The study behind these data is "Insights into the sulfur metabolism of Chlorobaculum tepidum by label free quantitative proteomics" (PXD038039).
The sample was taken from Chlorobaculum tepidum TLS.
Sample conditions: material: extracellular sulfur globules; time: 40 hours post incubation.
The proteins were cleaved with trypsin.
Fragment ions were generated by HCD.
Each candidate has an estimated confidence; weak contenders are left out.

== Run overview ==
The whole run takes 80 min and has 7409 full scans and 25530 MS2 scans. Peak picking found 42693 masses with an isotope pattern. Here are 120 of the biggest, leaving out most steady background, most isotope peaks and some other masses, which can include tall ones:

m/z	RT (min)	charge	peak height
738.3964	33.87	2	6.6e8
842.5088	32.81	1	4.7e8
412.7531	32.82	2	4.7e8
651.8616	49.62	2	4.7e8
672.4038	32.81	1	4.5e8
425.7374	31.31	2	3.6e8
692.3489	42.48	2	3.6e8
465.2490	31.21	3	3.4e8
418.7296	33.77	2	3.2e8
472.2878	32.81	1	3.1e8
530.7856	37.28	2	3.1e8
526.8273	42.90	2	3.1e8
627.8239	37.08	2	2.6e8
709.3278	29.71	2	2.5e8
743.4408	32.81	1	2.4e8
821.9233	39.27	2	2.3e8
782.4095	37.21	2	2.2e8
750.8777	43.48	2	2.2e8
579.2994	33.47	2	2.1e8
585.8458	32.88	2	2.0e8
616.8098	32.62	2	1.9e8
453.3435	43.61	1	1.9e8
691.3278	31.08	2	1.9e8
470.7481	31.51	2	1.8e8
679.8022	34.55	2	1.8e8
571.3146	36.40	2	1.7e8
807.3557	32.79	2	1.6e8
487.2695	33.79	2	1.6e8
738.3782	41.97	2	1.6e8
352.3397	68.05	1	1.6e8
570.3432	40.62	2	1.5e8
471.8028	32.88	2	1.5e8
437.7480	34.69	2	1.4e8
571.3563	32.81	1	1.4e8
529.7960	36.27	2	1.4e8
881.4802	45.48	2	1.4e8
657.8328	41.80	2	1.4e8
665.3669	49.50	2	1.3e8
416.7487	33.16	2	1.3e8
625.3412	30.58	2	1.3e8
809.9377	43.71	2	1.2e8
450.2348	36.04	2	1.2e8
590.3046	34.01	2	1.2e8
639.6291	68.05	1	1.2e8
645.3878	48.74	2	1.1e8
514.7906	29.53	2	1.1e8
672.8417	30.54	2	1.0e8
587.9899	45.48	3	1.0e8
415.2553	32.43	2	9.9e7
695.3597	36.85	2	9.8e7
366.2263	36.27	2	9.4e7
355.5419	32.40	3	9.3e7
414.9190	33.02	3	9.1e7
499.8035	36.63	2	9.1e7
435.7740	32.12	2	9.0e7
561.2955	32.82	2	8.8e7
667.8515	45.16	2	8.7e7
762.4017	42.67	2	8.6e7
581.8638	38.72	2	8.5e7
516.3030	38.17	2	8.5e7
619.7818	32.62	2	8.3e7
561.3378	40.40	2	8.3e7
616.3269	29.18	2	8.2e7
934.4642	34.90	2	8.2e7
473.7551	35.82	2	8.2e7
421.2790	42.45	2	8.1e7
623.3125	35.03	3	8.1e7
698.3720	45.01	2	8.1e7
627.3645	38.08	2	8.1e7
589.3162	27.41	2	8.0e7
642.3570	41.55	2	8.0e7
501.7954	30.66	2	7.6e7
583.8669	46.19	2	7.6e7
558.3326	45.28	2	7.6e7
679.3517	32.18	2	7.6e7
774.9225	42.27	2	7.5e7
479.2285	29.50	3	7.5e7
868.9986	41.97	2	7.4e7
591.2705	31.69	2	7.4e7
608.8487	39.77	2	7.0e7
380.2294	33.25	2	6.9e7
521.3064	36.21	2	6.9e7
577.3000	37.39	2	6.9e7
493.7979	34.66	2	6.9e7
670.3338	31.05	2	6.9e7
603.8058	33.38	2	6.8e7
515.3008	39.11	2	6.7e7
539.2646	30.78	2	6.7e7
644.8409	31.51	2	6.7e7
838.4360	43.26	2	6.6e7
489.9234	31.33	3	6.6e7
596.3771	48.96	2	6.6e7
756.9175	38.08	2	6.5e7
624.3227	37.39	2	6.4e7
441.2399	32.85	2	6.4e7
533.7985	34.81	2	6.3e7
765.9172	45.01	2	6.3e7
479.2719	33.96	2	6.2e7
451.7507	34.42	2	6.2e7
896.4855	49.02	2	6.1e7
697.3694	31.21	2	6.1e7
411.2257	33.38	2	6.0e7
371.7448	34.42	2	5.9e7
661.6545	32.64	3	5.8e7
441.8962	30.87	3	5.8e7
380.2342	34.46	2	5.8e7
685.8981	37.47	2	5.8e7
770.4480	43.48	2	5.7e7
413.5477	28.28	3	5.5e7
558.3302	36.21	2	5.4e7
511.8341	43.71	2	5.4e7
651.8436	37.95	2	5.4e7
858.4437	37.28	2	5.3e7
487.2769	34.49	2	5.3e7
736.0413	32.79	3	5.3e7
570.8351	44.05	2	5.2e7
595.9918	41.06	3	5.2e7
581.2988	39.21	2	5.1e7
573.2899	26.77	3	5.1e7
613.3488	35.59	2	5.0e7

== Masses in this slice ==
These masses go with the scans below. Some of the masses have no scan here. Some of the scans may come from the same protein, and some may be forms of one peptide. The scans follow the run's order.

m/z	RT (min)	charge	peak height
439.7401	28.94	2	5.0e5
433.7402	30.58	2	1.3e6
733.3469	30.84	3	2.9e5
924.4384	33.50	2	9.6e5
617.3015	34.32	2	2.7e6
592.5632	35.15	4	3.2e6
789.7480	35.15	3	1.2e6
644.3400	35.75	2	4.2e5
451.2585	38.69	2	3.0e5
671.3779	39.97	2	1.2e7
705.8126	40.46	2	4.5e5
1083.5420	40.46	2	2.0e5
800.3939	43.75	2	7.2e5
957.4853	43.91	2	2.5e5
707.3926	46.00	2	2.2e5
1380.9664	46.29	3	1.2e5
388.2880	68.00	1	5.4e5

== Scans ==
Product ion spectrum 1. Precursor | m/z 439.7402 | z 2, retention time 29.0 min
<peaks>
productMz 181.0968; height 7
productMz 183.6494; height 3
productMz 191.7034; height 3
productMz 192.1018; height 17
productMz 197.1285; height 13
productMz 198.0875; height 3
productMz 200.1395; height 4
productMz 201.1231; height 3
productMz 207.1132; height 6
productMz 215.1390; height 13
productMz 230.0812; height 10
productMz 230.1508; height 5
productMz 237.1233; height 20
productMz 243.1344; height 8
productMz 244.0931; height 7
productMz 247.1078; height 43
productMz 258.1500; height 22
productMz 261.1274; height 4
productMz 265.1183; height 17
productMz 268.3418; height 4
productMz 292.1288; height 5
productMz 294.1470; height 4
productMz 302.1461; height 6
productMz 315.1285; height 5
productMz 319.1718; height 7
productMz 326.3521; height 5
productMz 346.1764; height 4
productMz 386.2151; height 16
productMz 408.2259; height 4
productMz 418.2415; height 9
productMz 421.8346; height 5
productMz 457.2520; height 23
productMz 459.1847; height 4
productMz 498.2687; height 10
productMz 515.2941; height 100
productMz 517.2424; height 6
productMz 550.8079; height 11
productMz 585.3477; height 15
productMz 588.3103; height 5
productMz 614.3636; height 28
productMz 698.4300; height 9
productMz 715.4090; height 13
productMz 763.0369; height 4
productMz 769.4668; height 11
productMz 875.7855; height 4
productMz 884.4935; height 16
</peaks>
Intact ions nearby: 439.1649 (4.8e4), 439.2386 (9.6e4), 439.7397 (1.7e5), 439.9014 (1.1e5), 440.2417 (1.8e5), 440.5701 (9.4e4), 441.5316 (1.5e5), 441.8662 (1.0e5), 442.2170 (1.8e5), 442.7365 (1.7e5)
Proposed peptide: YTVPVSGR
ID confidence: firm, 99%
Alternative assignments: none close
Fragment ions: 197.1285 int. VP; 201.1231 int. TV; 237.1233 a2; 247.1078 b2-H2O; 258.1500 y5²⁺; 265.1183 b2; 302.1461 y3-NH3; 319.1718 y3; 346.1764 b3-H2O; 418.2415 y4; 498.2687 y5-NH3; 515.2941 y5; 614.3636 y6; 715.4090 y7

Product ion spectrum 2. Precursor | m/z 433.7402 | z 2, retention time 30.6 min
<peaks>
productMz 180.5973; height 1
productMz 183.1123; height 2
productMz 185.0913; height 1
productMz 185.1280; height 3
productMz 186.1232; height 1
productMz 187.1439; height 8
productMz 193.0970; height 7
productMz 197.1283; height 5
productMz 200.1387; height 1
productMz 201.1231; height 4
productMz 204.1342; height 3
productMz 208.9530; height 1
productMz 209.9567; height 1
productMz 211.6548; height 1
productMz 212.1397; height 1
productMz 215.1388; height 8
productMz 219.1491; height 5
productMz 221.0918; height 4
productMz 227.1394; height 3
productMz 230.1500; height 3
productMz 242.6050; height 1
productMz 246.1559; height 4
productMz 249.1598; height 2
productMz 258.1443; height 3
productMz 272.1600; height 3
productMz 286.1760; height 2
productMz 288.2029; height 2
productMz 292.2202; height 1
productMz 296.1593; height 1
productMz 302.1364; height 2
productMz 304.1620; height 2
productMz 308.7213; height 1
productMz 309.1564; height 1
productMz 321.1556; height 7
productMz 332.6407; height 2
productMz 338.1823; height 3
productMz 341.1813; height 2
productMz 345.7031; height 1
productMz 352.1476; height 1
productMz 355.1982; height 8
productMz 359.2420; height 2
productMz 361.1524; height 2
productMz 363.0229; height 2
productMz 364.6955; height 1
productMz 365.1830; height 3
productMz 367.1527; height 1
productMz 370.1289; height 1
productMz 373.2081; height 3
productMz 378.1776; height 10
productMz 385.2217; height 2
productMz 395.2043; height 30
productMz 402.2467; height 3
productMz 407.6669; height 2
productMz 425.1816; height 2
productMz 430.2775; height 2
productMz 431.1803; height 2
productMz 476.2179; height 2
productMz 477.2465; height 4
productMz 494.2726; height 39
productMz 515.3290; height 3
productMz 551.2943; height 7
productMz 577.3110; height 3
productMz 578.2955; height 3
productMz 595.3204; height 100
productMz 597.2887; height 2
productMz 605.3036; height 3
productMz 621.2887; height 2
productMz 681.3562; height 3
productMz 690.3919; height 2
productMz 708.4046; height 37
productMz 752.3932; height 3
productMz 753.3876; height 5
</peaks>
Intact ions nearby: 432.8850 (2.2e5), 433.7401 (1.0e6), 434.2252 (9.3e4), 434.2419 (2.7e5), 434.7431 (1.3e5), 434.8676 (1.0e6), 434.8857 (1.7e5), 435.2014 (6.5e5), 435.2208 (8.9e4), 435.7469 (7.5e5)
Proposed peptide: SAITVGYR
ID confidence: firm, 99%
Alternative assignments: none close
Fragment ions: 183.1123 int. TV-H2O; 185.1280 int. AI; 187.1439 int. IT-CO; 193.0970 int. GY-CO; 197.1283 int. IT-H2O; 201.1231 int. TV; 215.1388 int. IT; 221.0918 int. GY; 258.1443 int. TVG; 272.1600 b3; 286.1760 int. AIT; 321.1556 y2-NH3; 338.1823 y2; 345.7031 y6-H2O²⁺; 355.1982 b4-H2O; 373.2081 b4; 378.1776 y3-NH3; 395.2043 y3; 477.2465 y4-NH3; 494.2726 y4; 577.3110 y5-H2O; 578.2955 y5-NH3; 595.3204 y5; 690.3919 y6-H2O; 708.4046 y6

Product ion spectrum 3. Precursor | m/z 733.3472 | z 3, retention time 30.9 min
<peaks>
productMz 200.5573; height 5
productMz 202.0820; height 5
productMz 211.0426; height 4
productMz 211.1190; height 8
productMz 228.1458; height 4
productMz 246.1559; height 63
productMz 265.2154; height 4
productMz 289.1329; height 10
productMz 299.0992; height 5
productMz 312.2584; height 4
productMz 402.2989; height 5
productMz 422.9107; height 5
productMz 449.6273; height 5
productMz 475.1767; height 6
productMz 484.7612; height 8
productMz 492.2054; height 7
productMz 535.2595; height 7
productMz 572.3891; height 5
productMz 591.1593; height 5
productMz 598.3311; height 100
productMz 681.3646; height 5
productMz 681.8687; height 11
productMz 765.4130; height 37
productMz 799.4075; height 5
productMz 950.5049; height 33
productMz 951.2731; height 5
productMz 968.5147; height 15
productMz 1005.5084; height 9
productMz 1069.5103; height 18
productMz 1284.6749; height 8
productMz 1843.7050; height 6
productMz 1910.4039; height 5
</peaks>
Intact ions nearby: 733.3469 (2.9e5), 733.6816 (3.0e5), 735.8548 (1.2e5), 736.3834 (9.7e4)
Proposed peptide: no peptide assigned

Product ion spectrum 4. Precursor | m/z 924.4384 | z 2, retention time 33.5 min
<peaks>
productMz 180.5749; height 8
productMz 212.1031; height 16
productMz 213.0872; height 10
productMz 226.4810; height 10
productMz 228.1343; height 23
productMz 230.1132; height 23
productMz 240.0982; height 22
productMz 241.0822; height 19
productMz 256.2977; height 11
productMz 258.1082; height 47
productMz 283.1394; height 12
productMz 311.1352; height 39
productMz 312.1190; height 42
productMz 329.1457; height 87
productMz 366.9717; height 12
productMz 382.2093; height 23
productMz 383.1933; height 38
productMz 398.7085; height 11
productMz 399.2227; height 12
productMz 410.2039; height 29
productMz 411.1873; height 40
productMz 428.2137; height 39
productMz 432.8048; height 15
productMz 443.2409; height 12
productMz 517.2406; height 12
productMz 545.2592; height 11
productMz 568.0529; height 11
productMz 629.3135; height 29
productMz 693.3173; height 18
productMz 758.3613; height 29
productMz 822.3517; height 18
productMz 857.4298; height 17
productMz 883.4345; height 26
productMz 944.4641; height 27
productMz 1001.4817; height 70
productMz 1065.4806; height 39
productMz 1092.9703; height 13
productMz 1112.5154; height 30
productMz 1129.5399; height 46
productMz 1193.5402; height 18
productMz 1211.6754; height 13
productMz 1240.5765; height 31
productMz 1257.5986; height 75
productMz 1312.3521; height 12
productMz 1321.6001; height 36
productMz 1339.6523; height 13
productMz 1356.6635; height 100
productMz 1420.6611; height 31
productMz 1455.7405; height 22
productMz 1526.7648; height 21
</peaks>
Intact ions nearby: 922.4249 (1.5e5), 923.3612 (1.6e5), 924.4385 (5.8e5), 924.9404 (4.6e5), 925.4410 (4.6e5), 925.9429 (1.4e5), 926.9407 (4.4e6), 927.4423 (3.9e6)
Proposed peptide: none found

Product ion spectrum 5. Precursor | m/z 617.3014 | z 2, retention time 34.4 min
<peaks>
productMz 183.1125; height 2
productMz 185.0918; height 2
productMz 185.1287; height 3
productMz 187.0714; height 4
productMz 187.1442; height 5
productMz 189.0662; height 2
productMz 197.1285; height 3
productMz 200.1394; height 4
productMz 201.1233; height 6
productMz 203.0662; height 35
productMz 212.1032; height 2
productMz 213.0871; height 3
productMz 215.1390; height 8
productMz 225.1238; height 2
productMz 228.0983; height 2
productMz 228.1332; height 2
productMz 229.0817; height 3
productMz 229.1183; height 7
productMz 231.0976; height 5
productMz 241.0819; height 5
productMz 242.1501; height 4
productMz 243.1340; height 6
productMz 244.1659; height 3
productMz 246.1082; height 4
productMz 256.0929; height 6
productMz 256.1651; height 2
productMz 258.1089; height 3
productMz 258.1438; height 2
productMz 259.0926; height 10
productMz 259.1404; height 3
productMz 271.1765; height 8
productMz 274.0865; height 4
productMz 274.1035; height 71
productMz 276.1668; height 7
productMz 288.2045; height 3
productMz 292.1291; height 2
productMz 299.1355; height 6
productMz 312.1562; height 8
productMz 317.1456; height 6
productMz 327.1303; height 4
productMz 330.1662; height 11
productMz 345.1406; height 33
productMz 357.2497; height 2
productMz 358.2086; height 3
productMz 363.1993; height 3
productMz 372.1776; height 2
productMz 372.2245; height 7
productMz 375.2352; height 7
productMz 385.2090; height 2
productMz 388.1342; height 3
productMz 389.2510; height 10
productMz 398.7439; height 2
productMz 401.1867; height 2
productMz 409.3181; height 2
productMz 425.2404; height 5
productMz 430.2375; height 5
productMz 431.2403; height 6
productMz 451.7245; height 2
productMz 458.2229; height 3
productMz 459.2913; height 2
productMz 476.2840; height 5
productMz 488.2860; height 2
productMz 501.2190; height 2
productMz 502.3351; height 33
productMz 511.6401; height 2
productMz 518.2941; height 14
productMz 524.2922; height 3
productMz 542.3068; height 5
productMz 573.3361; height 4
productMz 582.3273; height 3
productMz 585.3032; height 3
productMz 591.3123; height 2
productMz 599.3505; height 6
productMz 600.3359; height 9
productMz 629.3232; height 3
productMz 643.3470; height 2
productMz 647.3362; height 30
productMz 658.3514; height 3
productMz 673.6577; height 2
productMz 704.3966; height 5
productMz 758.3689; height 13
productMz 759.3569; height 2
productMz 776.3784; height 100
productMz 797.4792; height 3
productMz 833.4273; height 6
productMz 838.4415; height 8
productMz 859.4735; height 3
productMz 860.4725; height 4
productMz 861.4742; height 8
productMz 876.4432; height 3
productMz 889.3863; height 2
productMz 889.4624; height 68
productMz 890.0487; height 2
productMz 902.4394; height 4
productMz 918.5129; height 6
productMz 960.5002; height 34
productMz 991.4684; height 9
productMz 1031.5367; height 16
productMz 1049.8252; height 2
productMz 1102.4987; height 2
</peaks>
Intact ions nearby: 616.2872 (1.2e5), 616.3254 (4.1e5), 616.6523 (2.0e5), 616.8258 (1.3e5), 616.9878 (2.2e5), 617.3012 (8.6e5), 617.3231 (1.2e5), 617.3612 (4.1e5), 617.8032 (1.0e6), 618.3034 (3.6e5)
Proposed peptide: SDAAIEEELTR
ID confidence: firm, 99%
Alternative assignments: none close
Fragment ions: 185.1287 int. AI; 187.0714 int. DA; 187.1442 int. LT-CO; 197.1285 int. LT-H2O; 203.0662 b2; 215.1390 int. LT; 225.1238 int. IE-H2O; 231.0976 int. EE-CO; 241.0819 int. EE-H2O; 243.1340 int. IE; 246.1082 a3; 256.0929 b3-H2O; 256.1651 int. AAI; 258.1089 int. DAA; 259.0926 int. EE; 259.1404 y2-NH3; 274.1035 b3; 276.1668 y2; 317.1456 a4; 327.1303 b4-H2O; 345.1406 b4; 372.1776 int. IEE; 372.2245 y3-NH3; 385.2090 int. AAIE; 388.1342 int. EEE; 389.2510 y3; 458.2229 b5; 501.2190 int. IEEE; 518.2941 y4; 629.3232 y5-H2O; 647.3362 y5; 758.3689 y6-H2O; 759.3569 y6-NH3; 776.3784 y6; 889.4624 y7; 960.5002 y8; 1031.5367 y9
Another precursor seems to contribute: RVGGATYQIPM[+15.9949]EVPASR (3+), giving 430.2375 y4; 542.3068 b6; 658.3514 y6; 833.4273 b8; 902.4394 y8

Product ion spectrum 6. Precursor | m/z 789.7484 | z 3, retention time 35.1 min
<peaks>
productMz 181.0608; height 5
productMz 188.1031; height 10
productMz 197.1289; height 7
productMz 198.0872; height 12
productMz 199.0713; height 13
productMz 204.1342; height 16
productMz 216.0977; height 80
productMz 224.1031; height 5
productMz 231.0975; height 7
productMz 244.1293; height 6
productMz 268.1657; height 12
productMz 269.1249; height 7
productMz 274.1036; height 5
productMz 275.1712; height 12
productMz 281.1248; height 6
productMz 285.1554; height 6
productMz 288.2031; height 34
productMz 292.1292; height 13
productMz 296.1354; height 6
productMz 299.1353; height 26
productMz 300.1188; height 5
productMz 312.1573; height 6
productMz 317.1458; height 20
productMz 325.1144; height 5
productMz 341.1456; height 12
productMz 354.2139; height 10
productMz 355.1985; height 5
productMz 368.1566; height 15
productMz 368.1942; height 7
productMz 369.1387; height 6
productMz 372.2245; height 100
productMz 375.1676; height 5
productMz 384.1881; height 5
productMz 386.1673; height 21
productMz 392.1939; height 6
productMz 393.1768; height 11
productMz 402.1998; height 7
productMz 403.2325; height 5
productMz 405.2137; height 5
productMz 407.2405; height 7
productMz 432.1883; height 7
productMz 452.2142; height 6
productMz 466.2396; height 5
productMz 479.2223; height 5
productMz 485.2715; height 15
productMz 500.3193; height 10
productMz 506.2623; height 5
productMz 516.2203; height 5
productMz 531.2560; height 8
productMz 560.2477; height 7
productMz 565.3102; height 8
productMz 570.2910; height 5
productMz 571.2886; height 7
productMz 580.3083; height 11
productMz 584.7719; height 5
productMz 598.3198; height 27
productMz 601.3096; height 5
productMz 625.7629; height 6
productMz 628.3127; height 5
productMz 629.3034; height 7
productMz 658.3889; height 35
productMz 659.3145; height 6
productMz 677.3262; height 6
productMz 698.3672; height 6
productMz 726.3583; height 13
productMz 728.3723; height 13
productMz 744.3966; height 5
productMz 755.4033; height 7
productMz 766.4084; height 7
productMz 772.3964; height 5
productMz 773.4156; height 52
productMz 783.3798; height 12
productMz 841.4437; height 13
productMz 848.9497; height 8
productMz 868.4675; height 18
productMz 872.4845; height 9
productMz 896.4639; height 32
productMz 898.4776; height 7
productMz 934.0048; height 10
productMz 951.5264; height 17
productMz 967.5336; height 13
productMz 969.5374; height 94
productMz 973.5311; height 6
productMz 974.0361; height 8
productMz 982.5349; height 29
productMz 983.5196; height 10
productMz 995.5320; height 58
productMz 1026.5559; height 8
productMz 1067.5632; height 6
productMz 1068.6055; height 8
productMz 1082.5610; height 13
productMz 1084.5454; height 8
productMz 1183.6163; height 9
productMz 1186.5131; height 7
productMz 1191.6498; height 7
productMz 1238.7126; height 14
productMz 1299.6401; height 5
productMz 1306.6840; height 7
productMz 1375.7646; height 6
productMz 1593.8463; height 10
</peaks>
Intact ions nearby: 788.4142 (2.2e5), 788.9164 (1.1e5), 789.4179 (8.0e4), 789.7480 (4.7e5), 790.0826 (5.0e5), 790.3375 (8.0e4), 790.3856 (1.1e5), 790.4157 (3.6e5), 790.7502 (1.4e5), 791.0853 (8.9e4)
Proposed peptide: TNTSPGLYGTHGLVPVN[+0.9840]GTKPAGK
ID confidence: firm, 99%
Alternative assignments: none close
Fragment ions: 188.1031 a2; 197.1289 int. VP; 198.0872 b2-H2O; 199.0713 b2-NH3; 204.1342 y2; 216.0977 b2; 268.1657 int. PGL; 274.1036 int. N[+0.9840]GT; 275.1712 y3; 296.1354 int. GTH; 299.1353 b3-H2O; 300.1188 b3-NH3; 312.1573 int. PVN[+0.9840]; 317.1458 b3; 354.2139 y4-H2O; 355.1985 y4-NH3; 372.2245 y4; 386.1673 b4-H2O; 402.1998 int. N[+0.9840]GTK; 407.2405 int. HGLV; 485.2715 y10²⁺; 500.3193 y5; 584.7719 b12-H2O²⁺; 598.3198 int. PVN[+0.9840]GTK; 658.3889 y7; 755.4033 y8-H2O; 773.4156 y8; 848.9497 y17²⁺; 872.4845 y9; 934.0048 y19²⁺; 951.5264 y10-H2O; 969.5374 y10; 973.5311 y20-H2O²⁺; 974.0361 y20-H2O²⁺+i; 982.5349 y20²⁺; 1067.5632 y22-H2O²⁺; 1068.6055 y11; 1082.5610 b22²⁺; 1238.7126 y13; 1299.6401 b13; 1375.7646 y14

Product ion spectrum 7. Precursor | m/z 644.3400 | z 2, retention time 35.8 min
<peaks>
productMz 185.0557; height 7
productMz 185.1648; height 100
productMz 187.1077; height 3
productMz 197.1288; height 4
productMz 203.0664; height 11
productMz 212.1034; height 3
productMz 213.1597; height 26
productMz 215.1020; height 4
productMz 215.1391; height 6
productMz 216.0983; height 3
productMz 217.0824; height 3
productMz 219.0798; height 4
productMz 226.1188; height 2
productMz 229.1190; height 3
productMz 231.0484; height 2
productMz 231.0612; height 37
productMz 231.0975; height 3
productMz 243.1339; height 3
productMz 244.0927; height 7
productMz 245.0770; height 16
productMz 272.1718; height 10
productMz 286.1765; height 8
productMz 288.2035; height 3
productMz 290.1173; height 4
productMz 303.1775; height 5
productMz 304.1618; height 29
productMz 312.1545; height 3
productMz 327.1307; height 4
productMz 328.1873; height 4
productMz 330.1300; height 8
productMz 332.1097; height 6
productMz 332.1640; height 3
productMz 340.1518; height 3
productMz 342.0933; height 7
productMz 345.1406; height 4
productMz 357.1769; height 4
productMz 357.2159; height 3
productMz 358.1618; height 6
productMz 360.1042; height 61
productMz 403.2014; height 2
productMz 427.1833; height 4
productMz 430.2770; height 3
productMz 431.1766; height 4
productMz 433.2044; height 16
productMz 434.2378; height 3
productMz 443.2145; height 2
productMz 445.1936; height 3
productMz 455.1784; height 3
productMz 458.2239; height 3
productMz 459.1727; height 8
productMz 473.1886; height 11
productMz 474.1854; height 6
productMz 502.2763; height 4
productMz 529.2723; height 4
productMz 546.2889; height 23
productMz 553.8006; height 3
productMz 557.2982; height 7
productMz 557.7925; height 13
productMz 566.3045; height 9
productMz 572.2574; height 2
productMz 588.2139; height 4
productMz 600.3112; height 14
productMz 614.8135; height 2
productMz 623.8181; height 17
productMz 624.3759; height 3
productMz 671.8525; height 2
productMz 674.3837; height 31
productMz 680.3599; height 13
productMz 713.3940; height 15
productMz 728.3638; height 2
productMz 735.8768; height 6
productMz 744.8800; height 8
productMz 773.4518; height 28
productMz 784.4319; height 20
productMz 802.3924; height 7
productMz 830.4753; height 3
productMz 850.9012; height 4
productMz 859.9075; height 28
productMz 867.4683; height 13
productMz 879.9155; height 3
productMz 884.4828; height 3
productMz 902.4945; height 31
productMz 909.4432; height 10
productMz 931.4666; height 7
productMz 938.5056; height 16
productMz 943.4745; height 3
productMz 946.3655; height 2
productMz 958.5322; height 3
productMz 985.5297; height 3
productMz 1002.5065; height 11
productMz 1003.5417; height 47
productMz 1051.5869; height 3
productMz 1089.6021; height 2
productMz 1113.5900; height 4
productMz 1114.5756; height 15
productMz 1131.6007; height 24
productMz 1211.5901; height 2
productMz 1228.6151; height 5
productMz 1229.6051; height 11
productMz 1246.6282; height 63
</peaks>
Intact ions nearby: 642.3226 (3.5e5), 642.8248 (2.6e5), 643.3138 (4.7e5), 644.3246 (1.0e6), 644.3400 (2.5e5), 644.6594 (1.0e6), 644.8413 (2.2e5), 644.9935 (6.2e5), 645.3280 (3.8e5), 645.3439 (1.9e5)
Proposed peptide: TALAM[+15.9949]ALAQEPR
ID confidence: good, 90%
Alternative assignments: none close
Fragment ions: 272.1718 y2; 286.1765 b3; 357.2159 b4; 529.2723 y4; 600.3112 y5; 624.3759 b7-CH4SO; 713.3940 y6; 784.4319 y7; 867.4683 y8-CH4SO; 931.4666 y8; 938.5056 y9-CH4SO; 1002.5065 y9; 1051.5869 y10-CH4SO
Another precursor seems to contribute: IVDDEIDQTEVKLEER (3+), giving 213.1597 b2; 304.1618 y2; 328.1873 b3; 433.2044 y3; 443.2145 b4; 546.2889 y4; 572.2574 b5; 674.3837 y5; 773.4518 y6; 902.4945 y7; 1003.5417 y8; 1131.6007 y9; 1246.6282 y10

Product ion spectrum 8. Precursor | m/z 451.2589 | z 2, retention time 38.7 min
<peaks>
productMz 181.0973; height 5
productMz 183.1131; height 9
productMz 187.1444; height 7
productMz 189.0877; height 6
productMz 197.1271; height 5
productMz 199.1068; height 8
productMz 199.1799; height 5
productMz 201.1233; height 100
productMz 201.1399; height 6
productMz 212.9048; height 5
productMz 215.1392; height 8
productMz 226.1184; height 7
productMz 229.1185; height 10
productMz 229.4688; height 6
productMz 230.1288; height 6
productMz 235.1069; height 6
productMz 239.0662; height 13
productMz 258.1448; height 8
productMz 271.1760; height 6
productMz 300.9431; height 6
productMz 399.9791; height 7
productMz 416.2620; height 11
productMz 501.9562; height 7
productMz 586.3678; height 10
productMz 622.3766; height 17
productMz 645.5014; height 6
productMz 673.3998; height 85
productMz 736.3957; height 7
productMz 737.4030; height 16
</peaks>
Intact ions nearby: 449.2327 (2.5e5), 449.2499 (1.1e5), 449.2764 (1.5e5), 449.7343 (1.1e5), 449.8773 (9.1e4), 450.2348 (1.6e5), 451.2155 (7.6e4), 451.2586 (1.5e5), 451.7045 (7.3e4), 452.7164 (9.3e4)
Proposed peptide: DISGLLQR
ID confidence: good, 90%
Alternative assignments: none close
Fragment ions: 201.1233 a2; 229.1185 b2; 258.1448 int. ISG; 416.2620 y3; 586.3678 y5; 673.3998 y6

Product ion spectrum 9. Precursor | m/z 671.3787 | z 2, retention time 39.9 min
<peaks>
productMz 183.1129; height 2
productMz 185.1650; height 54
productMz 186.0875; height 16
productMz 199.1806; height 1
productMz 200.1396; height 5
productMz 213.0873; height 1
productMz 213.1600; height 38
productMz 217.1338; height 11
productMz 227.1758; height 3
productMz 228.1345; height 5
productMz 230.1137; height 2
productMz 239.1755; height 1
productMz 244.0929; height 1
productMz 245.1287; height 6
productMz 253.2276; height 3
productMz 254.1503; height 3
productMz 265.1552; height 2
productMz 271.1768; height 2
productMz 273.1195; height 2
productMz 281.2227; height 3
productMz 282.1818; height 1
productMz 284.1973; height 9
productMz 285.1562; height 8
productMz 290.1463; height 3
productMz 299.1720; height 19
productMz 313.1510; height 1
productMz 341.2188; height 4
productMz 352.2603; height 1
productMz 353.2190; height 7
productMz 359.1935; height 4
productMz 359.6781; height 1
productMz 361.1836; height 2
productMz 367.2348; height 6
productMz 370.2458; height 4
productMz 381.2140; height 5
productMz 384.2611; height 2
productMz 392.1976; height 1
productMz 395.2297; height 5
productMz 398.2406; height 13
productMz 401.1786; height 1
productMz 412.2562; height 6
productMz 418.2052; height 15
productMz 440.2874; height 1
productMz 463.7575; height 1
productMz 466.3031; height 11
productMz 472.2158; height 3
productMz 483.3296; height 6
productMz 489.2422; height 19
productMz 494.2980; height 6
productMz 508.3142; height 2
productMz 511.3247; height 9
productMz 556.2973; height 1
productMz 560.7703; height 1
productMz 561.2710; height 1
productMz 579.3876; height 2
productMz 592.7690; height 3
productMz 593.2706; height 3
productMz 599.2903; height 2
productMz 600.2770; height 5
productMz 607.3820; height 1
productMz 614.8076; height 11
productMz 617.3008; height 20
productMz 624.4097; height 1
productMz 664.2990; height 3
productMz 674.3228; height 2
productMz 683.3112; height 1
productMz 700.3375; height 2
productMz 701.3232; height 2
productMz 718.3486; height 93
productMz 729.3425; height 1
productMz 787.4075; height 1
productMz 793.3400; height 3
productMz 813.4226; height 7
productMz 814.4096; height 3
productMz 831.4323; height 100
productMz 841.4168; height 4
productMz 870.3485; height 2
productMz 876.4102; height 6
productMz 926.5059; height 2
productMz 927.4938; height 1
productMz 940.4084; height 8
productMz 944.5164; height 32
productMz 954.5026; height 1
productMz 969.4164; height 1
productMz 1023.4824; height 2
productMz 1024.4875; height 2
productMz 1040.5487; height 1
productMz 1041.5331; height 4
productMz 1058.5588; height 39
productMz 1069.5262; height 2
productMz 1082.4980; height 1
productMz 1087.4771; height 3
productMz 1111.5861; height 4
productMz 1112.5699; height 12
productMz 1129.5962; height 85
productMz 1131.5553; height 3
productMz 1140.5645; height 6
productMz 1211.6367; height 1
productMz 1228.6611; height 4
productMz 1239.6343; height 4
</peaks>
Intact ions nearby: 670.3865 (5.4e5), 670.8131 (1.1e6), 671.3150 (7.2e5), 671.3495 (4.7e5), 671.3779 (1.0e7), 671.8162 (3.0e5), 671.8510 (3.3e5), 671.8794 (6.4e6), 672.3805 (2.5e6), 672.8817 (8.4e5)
Proposed peptide: LVANLLTQAGADR
ID confidence: firm, 99%
Alternative assignments: none close
Fragment ions: 185.1650 a2; 186.0875 int. AN; 199.1806 int. LL-CO; 200.1396 int. NL-CO; 213.1600 b2; 227.1758 int. LL; 228.1345 int. NL; 230.1137 int. TQ; 244.0929 int. GAD; 273.1195 y2-NH3; 284.1973 b3; 285.1562 int. VAN; 290.1463 y2; 299.1720 int. ANL; 341.2188 int. NLL; 359.6781 y7²⁺; 361.1836 y3; 370.2458 a4; 381.2140 b4-NH3; 398.2406 b4; 401.1786 y4-NH3; 412.2562 int. ANLL; 418.2052 y4; 463.7575 y9-H2O²⁺; 472.2158 y5-NH3; 483.3296 a5; 489.2422 y5; 494.2980 b5-NH3; 511.3247 b5; 556.2973 y11-H2O²⁺; 599.2903 y6-H2O; 600.2770 y6-NH3; 607.3820 b6-NH3; 617.3008 y6; 624.4097 b6; 700.3375 y7-H2O; 701.3232 y7-NH3; 718.3486 y7; 813.4226 y8-H2O; 814.4096 y8-NH3; 831.4323 y8; 926.5059 y9-H2O; 927.4938 y9-NH3; 944.5164 y9; 1040.5487 y10-H2O; 1041.5331 y10-NH3; 1058.5588 y10; 1111.5861 y11-H2O; 1112.5699 y11-NH3; 1129.5962 y11; 1211.6367 y12-NH3; 1228.6611 y12

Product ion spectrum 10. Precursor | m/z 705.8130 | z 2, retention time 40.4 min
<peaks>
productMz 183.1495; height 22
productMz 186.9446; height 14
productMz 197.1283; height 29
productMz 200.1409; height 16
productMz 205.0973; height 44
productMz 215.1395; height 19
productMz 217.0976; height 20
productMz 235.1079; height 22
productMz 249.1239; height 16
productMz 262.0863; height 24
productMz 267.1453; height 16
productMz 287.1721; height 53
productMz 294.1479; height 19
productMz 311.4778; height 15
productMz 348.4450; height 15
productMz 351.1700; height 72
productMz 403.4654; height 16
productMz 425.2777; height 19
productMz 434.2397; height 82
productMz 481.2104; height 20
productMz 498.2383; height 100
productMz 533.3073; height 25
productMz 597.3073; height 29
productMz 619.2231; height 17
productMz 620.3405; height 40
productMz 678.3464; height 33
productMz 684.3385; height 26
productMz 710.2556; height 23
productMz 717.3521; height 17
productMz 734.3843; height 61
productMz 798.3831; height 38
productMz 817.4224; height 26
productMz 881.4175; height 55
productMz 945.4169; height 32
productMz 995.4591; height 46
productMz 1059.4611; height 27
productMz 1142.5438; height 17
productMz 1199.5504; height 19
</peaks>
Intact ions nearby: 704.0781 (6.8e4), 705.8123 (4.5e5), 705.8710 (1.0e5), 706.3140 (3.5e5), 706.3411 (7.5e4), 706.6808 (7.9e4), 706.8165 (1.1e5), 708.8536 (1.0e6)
Proposed peptide: FGFNM[+15.9949]NSVFGM[+15.9949]K
ID confidence: firm, 99%
Alternative assignments: none close
Fragment ions: 205.0973 b2; 287.1721 y3-CH4SO; 294.1479 y2; 351.1700 y3; 434.2397 y4-CH4SO; 481.2104 y4-NH3; 498.2383 y4; 533.3073 y5-CH4SO; 597.3073 y5; 620.3405 y6-CH4SO; 684.3385 y6; 710.2556 b6-NH3; 734.3843 y7-CH4SO; 798.3831 y7; 881.4175 y8-CH4SO; 945.4169 y8; 995.4591 y9-CH4SO; 1059.4611 y9; 1199.5504 y11-CH4SO

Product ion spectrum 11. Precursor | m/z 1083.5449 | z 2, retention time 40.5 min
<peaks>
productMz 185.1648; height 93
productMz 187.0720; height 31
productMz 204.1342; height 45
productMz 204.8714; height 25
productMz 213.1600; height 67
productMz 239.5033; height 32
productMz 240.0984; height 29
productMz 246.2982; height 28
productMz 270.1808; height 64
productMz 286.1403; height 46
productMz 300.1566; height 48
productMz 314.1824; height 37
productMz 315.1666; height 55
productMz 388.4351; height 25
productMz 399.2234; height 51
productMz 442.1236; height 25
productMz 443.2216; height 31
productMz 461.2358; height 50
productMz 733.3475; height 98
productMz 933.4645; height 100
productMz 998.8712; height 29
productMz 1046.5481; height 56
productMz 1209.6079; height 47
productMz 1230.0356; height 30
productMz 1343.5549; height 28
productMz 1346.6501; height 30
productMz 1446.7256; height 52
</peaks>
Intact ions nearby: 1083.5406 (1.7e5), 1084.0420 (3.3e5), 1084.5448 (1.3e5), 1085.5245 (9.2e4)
Proposed peptide: LVGEIGSGPM[+15.9949]YLSINSAEQGK
ID confidence: good, 90%
Alternative assignments: none close
Fragment ions: 185.1648 a2; 187.0720 int. GE; 204.1342 y2; 213.1600 b2; 270.1808 b3; 286.1403 int. VGE; 300.1566 int. GEI; 314.1824 y3-H2O; 315.1666 y3-NH3; 399.2234 b4; 443.2216 y4-H2O; 461.2358 y4; 733.3475 y7; 933.4645 y9; 1046.5481 y10; 1209.6079 y11; 1446.7256 y14-CH4SO

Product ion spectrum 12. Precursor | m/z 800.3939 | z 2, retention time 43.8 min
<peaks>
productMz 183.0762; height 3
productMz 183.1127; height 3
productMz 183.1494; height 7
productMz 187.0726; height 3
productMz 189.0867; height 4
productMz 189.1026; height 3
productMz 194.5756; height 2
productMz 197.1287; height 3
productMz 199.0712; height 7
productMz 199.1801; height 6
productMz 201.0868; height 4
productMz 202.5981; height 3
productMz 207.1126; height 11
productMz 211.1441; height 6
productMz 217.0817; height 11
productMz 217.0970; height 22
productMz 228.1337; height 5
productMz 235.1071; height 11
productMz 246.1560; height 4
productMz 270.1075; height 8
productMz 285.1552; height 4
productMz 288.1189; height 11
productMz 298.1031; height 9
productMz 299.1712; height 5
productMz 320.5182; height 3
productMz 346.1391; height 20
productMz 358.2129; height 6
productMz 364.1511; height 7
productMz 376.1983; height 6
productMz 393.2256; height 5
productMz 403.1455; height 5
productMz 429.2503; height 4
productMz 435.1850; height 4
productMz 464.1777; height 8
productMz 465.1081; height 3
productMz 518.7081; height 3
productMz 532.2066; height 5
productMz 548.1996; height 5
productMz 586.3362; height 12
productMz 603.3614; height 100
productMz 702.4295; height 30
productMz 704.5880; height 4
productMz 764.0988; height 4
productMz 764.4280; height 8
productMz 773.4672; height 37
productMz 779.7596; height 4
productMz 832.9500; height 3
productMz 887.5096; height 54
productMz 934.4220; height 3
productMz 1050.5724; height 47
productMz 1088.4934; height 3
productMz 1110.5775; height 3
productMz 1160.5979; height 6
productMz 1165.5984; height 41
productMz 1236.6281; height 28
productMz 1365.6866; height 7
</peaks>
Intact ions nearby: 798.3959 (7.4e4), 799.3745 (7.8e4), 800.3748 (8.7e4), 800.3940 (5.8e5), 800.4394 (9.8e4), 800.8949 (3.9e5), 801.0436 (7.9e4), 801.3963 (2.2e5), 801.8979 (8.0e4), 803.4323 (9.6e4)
Proposed peptide: FSEADYNAVPIFAR
ID confidence: firm, 99%
Alternative assignments: none close
Fragment ions: 183.0762 int. EA-H2O; 183.1494 int. PI-CO; 187.0726 int. AD; 189.0867 int. SE-CO; 197.1287 int. VP; 199.0712 int. SE-H2O; 201.0868 int. EA; 207.1126 a2; 211.1441 int. PI; 217.0817 int. SE; 217.0970 b2-H2O; 235.1071 b2; 246.1560 y2; 270.1075 int. SEA-H2O; 285.1552 int. NAV; 288.1189 int. SEA; 346.1391 b3-H2O; 358.2129 int. PIF; 364.1511 b3; 376.1983 y3-NH3; 393.2256 y3; 403.1455 int. SEAD; 429.2503 int. PIFA; 435.1850 b4; 464.1777 int. ADYN; 532.2066 b5-H2O; 586.3362 y5-NH3; 603.3614 y5; 702.4295 y6; 773.4672 y7; 887.5096 y8; 1050.5724 y9; 1165.5984 y10; 1236.6281 y11; 1365.6866 y12

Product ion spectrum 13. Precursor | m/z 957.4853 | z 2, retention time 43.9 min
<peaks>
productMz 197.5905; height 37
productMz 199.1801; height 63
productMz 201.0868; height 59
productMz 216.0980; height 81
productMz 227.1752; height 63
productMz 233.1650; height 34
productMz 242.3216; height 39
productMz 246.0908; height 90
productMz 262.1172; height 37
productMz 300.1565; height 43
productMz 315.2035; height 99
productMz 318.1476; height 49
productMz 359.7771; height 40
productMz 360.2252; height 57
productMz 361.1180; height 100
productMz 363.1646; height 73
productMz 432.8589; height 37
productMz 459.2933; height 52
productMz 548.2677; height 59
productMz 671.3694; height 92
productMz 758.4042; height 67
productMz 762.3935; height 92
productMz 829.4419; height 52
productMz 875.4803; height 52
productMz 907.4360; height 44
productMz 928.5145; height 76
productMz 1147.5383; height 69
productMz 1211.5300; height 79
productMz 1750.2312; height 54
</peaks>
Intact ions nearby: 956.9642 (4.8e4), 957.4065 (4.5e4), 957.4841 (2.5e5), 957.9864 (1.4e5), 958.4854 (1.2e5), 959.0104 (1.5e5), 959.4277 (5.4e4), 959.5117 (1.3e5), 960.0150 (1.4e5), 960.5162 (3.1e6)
Proposed peptide: NMDIADNLVVASPDVGGVK
ID confidence: good, 90%
Alternative assignments: none close
Fragment ions: 246.0908 b2; 300.1565 int. DIA; 360.2252 y4; 361.1180 b3; 459.2933 y5; 671.3694 y7; 758.4042 y8; 829.4419 y9; 928.5145 y10

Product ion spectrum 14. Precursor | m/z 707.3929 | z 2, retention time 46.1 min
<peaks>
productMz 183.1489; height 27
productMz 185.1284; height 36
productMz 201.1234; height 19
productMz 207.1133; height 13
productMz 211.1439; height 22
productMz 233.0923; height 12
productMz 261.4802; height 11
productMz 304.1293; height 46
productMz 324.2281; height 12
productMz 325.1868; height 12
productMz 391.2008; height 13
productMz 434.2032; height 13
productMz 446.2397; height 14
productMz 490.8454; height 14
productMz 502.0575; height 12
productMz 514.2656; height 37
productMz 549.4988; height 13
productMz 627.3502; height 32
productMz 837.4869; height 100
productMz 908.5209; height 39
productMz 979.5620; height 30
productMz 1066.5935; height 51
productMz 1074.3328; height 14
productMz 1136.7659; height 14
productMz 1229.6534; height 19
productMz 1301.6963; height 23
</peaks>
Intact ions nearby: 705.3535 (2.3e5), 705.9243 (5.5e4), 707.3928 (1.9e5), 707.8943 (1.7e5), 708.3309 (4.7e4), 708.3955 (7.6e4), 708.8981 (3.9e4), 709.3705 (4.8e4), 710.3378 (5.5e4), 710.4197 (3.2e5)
Proposed peptide: IAYSAAPILYGFK
ID confidence: firm, 99%
Alternative assignments: none close
Fragment ions: 183.1489 int. PI-CO; 185.1284 b2; 211.1439 int. PI; 324.2281 int. PIL; 514.2656 y4; 627.3502 y5; 837.4869 y7; 908.5209 y8; 979.5620 y9; 1066.5935 y10; 1229.6534 y11

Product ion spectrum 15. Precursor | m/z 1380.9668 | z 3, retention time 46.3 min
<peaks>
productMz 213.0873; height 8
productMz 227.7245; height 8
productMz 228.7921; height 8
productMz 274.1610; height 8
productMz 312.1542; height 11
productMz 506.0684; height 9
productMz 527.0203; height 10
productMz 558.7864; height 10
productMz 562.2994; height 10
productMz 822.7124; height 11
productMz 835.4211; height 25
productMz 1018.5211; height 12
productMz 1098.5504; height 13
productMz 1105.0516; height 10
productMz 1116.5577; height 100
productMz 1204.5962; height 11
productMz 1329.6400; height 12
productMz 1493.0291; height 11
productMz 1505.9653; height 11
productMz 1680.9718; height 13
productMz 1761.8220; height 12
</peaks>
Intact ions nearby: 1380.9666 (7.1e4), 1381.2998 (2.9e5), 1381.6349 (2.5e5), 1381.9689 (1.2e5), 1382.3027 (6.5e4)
Proposed peptide: IHPDVVLDEADEALDEPNYNNFNTSPDPPSPYADLEK
ID confidence: tentative, 60%
Alternative assignments: none close
Fragment ions: 213.0873 int. PD; 312.1542 int. PDV; 558.7864 y10²⁺; 562.2994 b5; 835.4211 y7; 1018.5211 b9; 1098.5504 y10-H2O; 1116.5577 y10; 1204.5962 b11; 1761.8220 b16

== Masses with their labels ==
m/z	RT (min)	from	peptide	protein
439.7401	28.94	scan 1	YTVPVSGR	Methyltransferase type 12 (Q8KBZ3)
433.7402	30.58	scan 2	SAITVGYR	Acyloxyacyl hydrolase (Q8KA97)
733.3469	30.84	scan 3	no label	-
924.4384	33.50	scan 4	no label	-
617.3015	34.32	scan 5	SDAAIEEELTR	Methyltransferase type 12 (Q8KBZ3)
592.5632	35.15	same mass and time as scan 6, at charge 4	TNTSPGLYGTHGLVPVN[+0.9840]GTKPAGK	Uncharacterized protein (Q8KG88)
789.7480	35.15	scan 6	TNTSPGLYGTHGLVPVN[+0.9840]GTKPAGK	Uncharacterized protein (Q8KG88)
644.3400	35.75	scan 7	TALAM[+15.9949]ALAQEPR	Iron compound ABC transporter, ATP-binding protein (Q8KDV1)
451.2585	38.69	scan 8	DISGLLQR	TPR domain protein (Q8KB00)
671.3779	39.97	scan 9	LVANLLTQAGADR	prs
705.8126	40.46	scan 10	FGFNM[+15.9949]NSVFGM[+15.9949]K	Acyloxyacyl hydrolase (Q8KA97)
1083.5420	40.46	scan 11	LVGEIGSGPM[+15.9949]YLSINSAEQGK	Acyloxyacyl hydrolase (Q8KA97)
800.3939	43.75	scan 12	FSEADYNAVPIFAR	Acyloxyacyl hydrolase (Q8KA97)
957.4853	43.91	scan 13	NMDIADNLVVASPDVGGVK	prs
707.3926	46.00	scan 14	IAYSAAPILYGFK	cbiA-1
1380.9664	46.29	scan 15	IHPDVVLDEADEALDEPNYNNFNTSPDPPSPYADLEK (uncertain)	Uncharacterized protein (Q8KG88), if the peptide is right
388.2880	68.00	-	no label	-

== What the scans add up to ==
- Scans 1 and 5: 2 peptides of Methyltransferase type 12 (CT1637, Q8KBZ3). These scans cover residues 6-24 of its 244 residues.
- Scans 2, 10, 11 and 12: 4 peptides of Acyloxyacyl hydrolase (CT2270, Q8KA97). These scans cover residues 52-77, 121-141 and 162-169 of its 198 residues.
- Scans 9 and 13: 2 peptides of Ribose-phosphate pyrophosphokinase (prs, Q8KCQ2). These scans cover residues 111-123 and 157-175 of its 323 residues.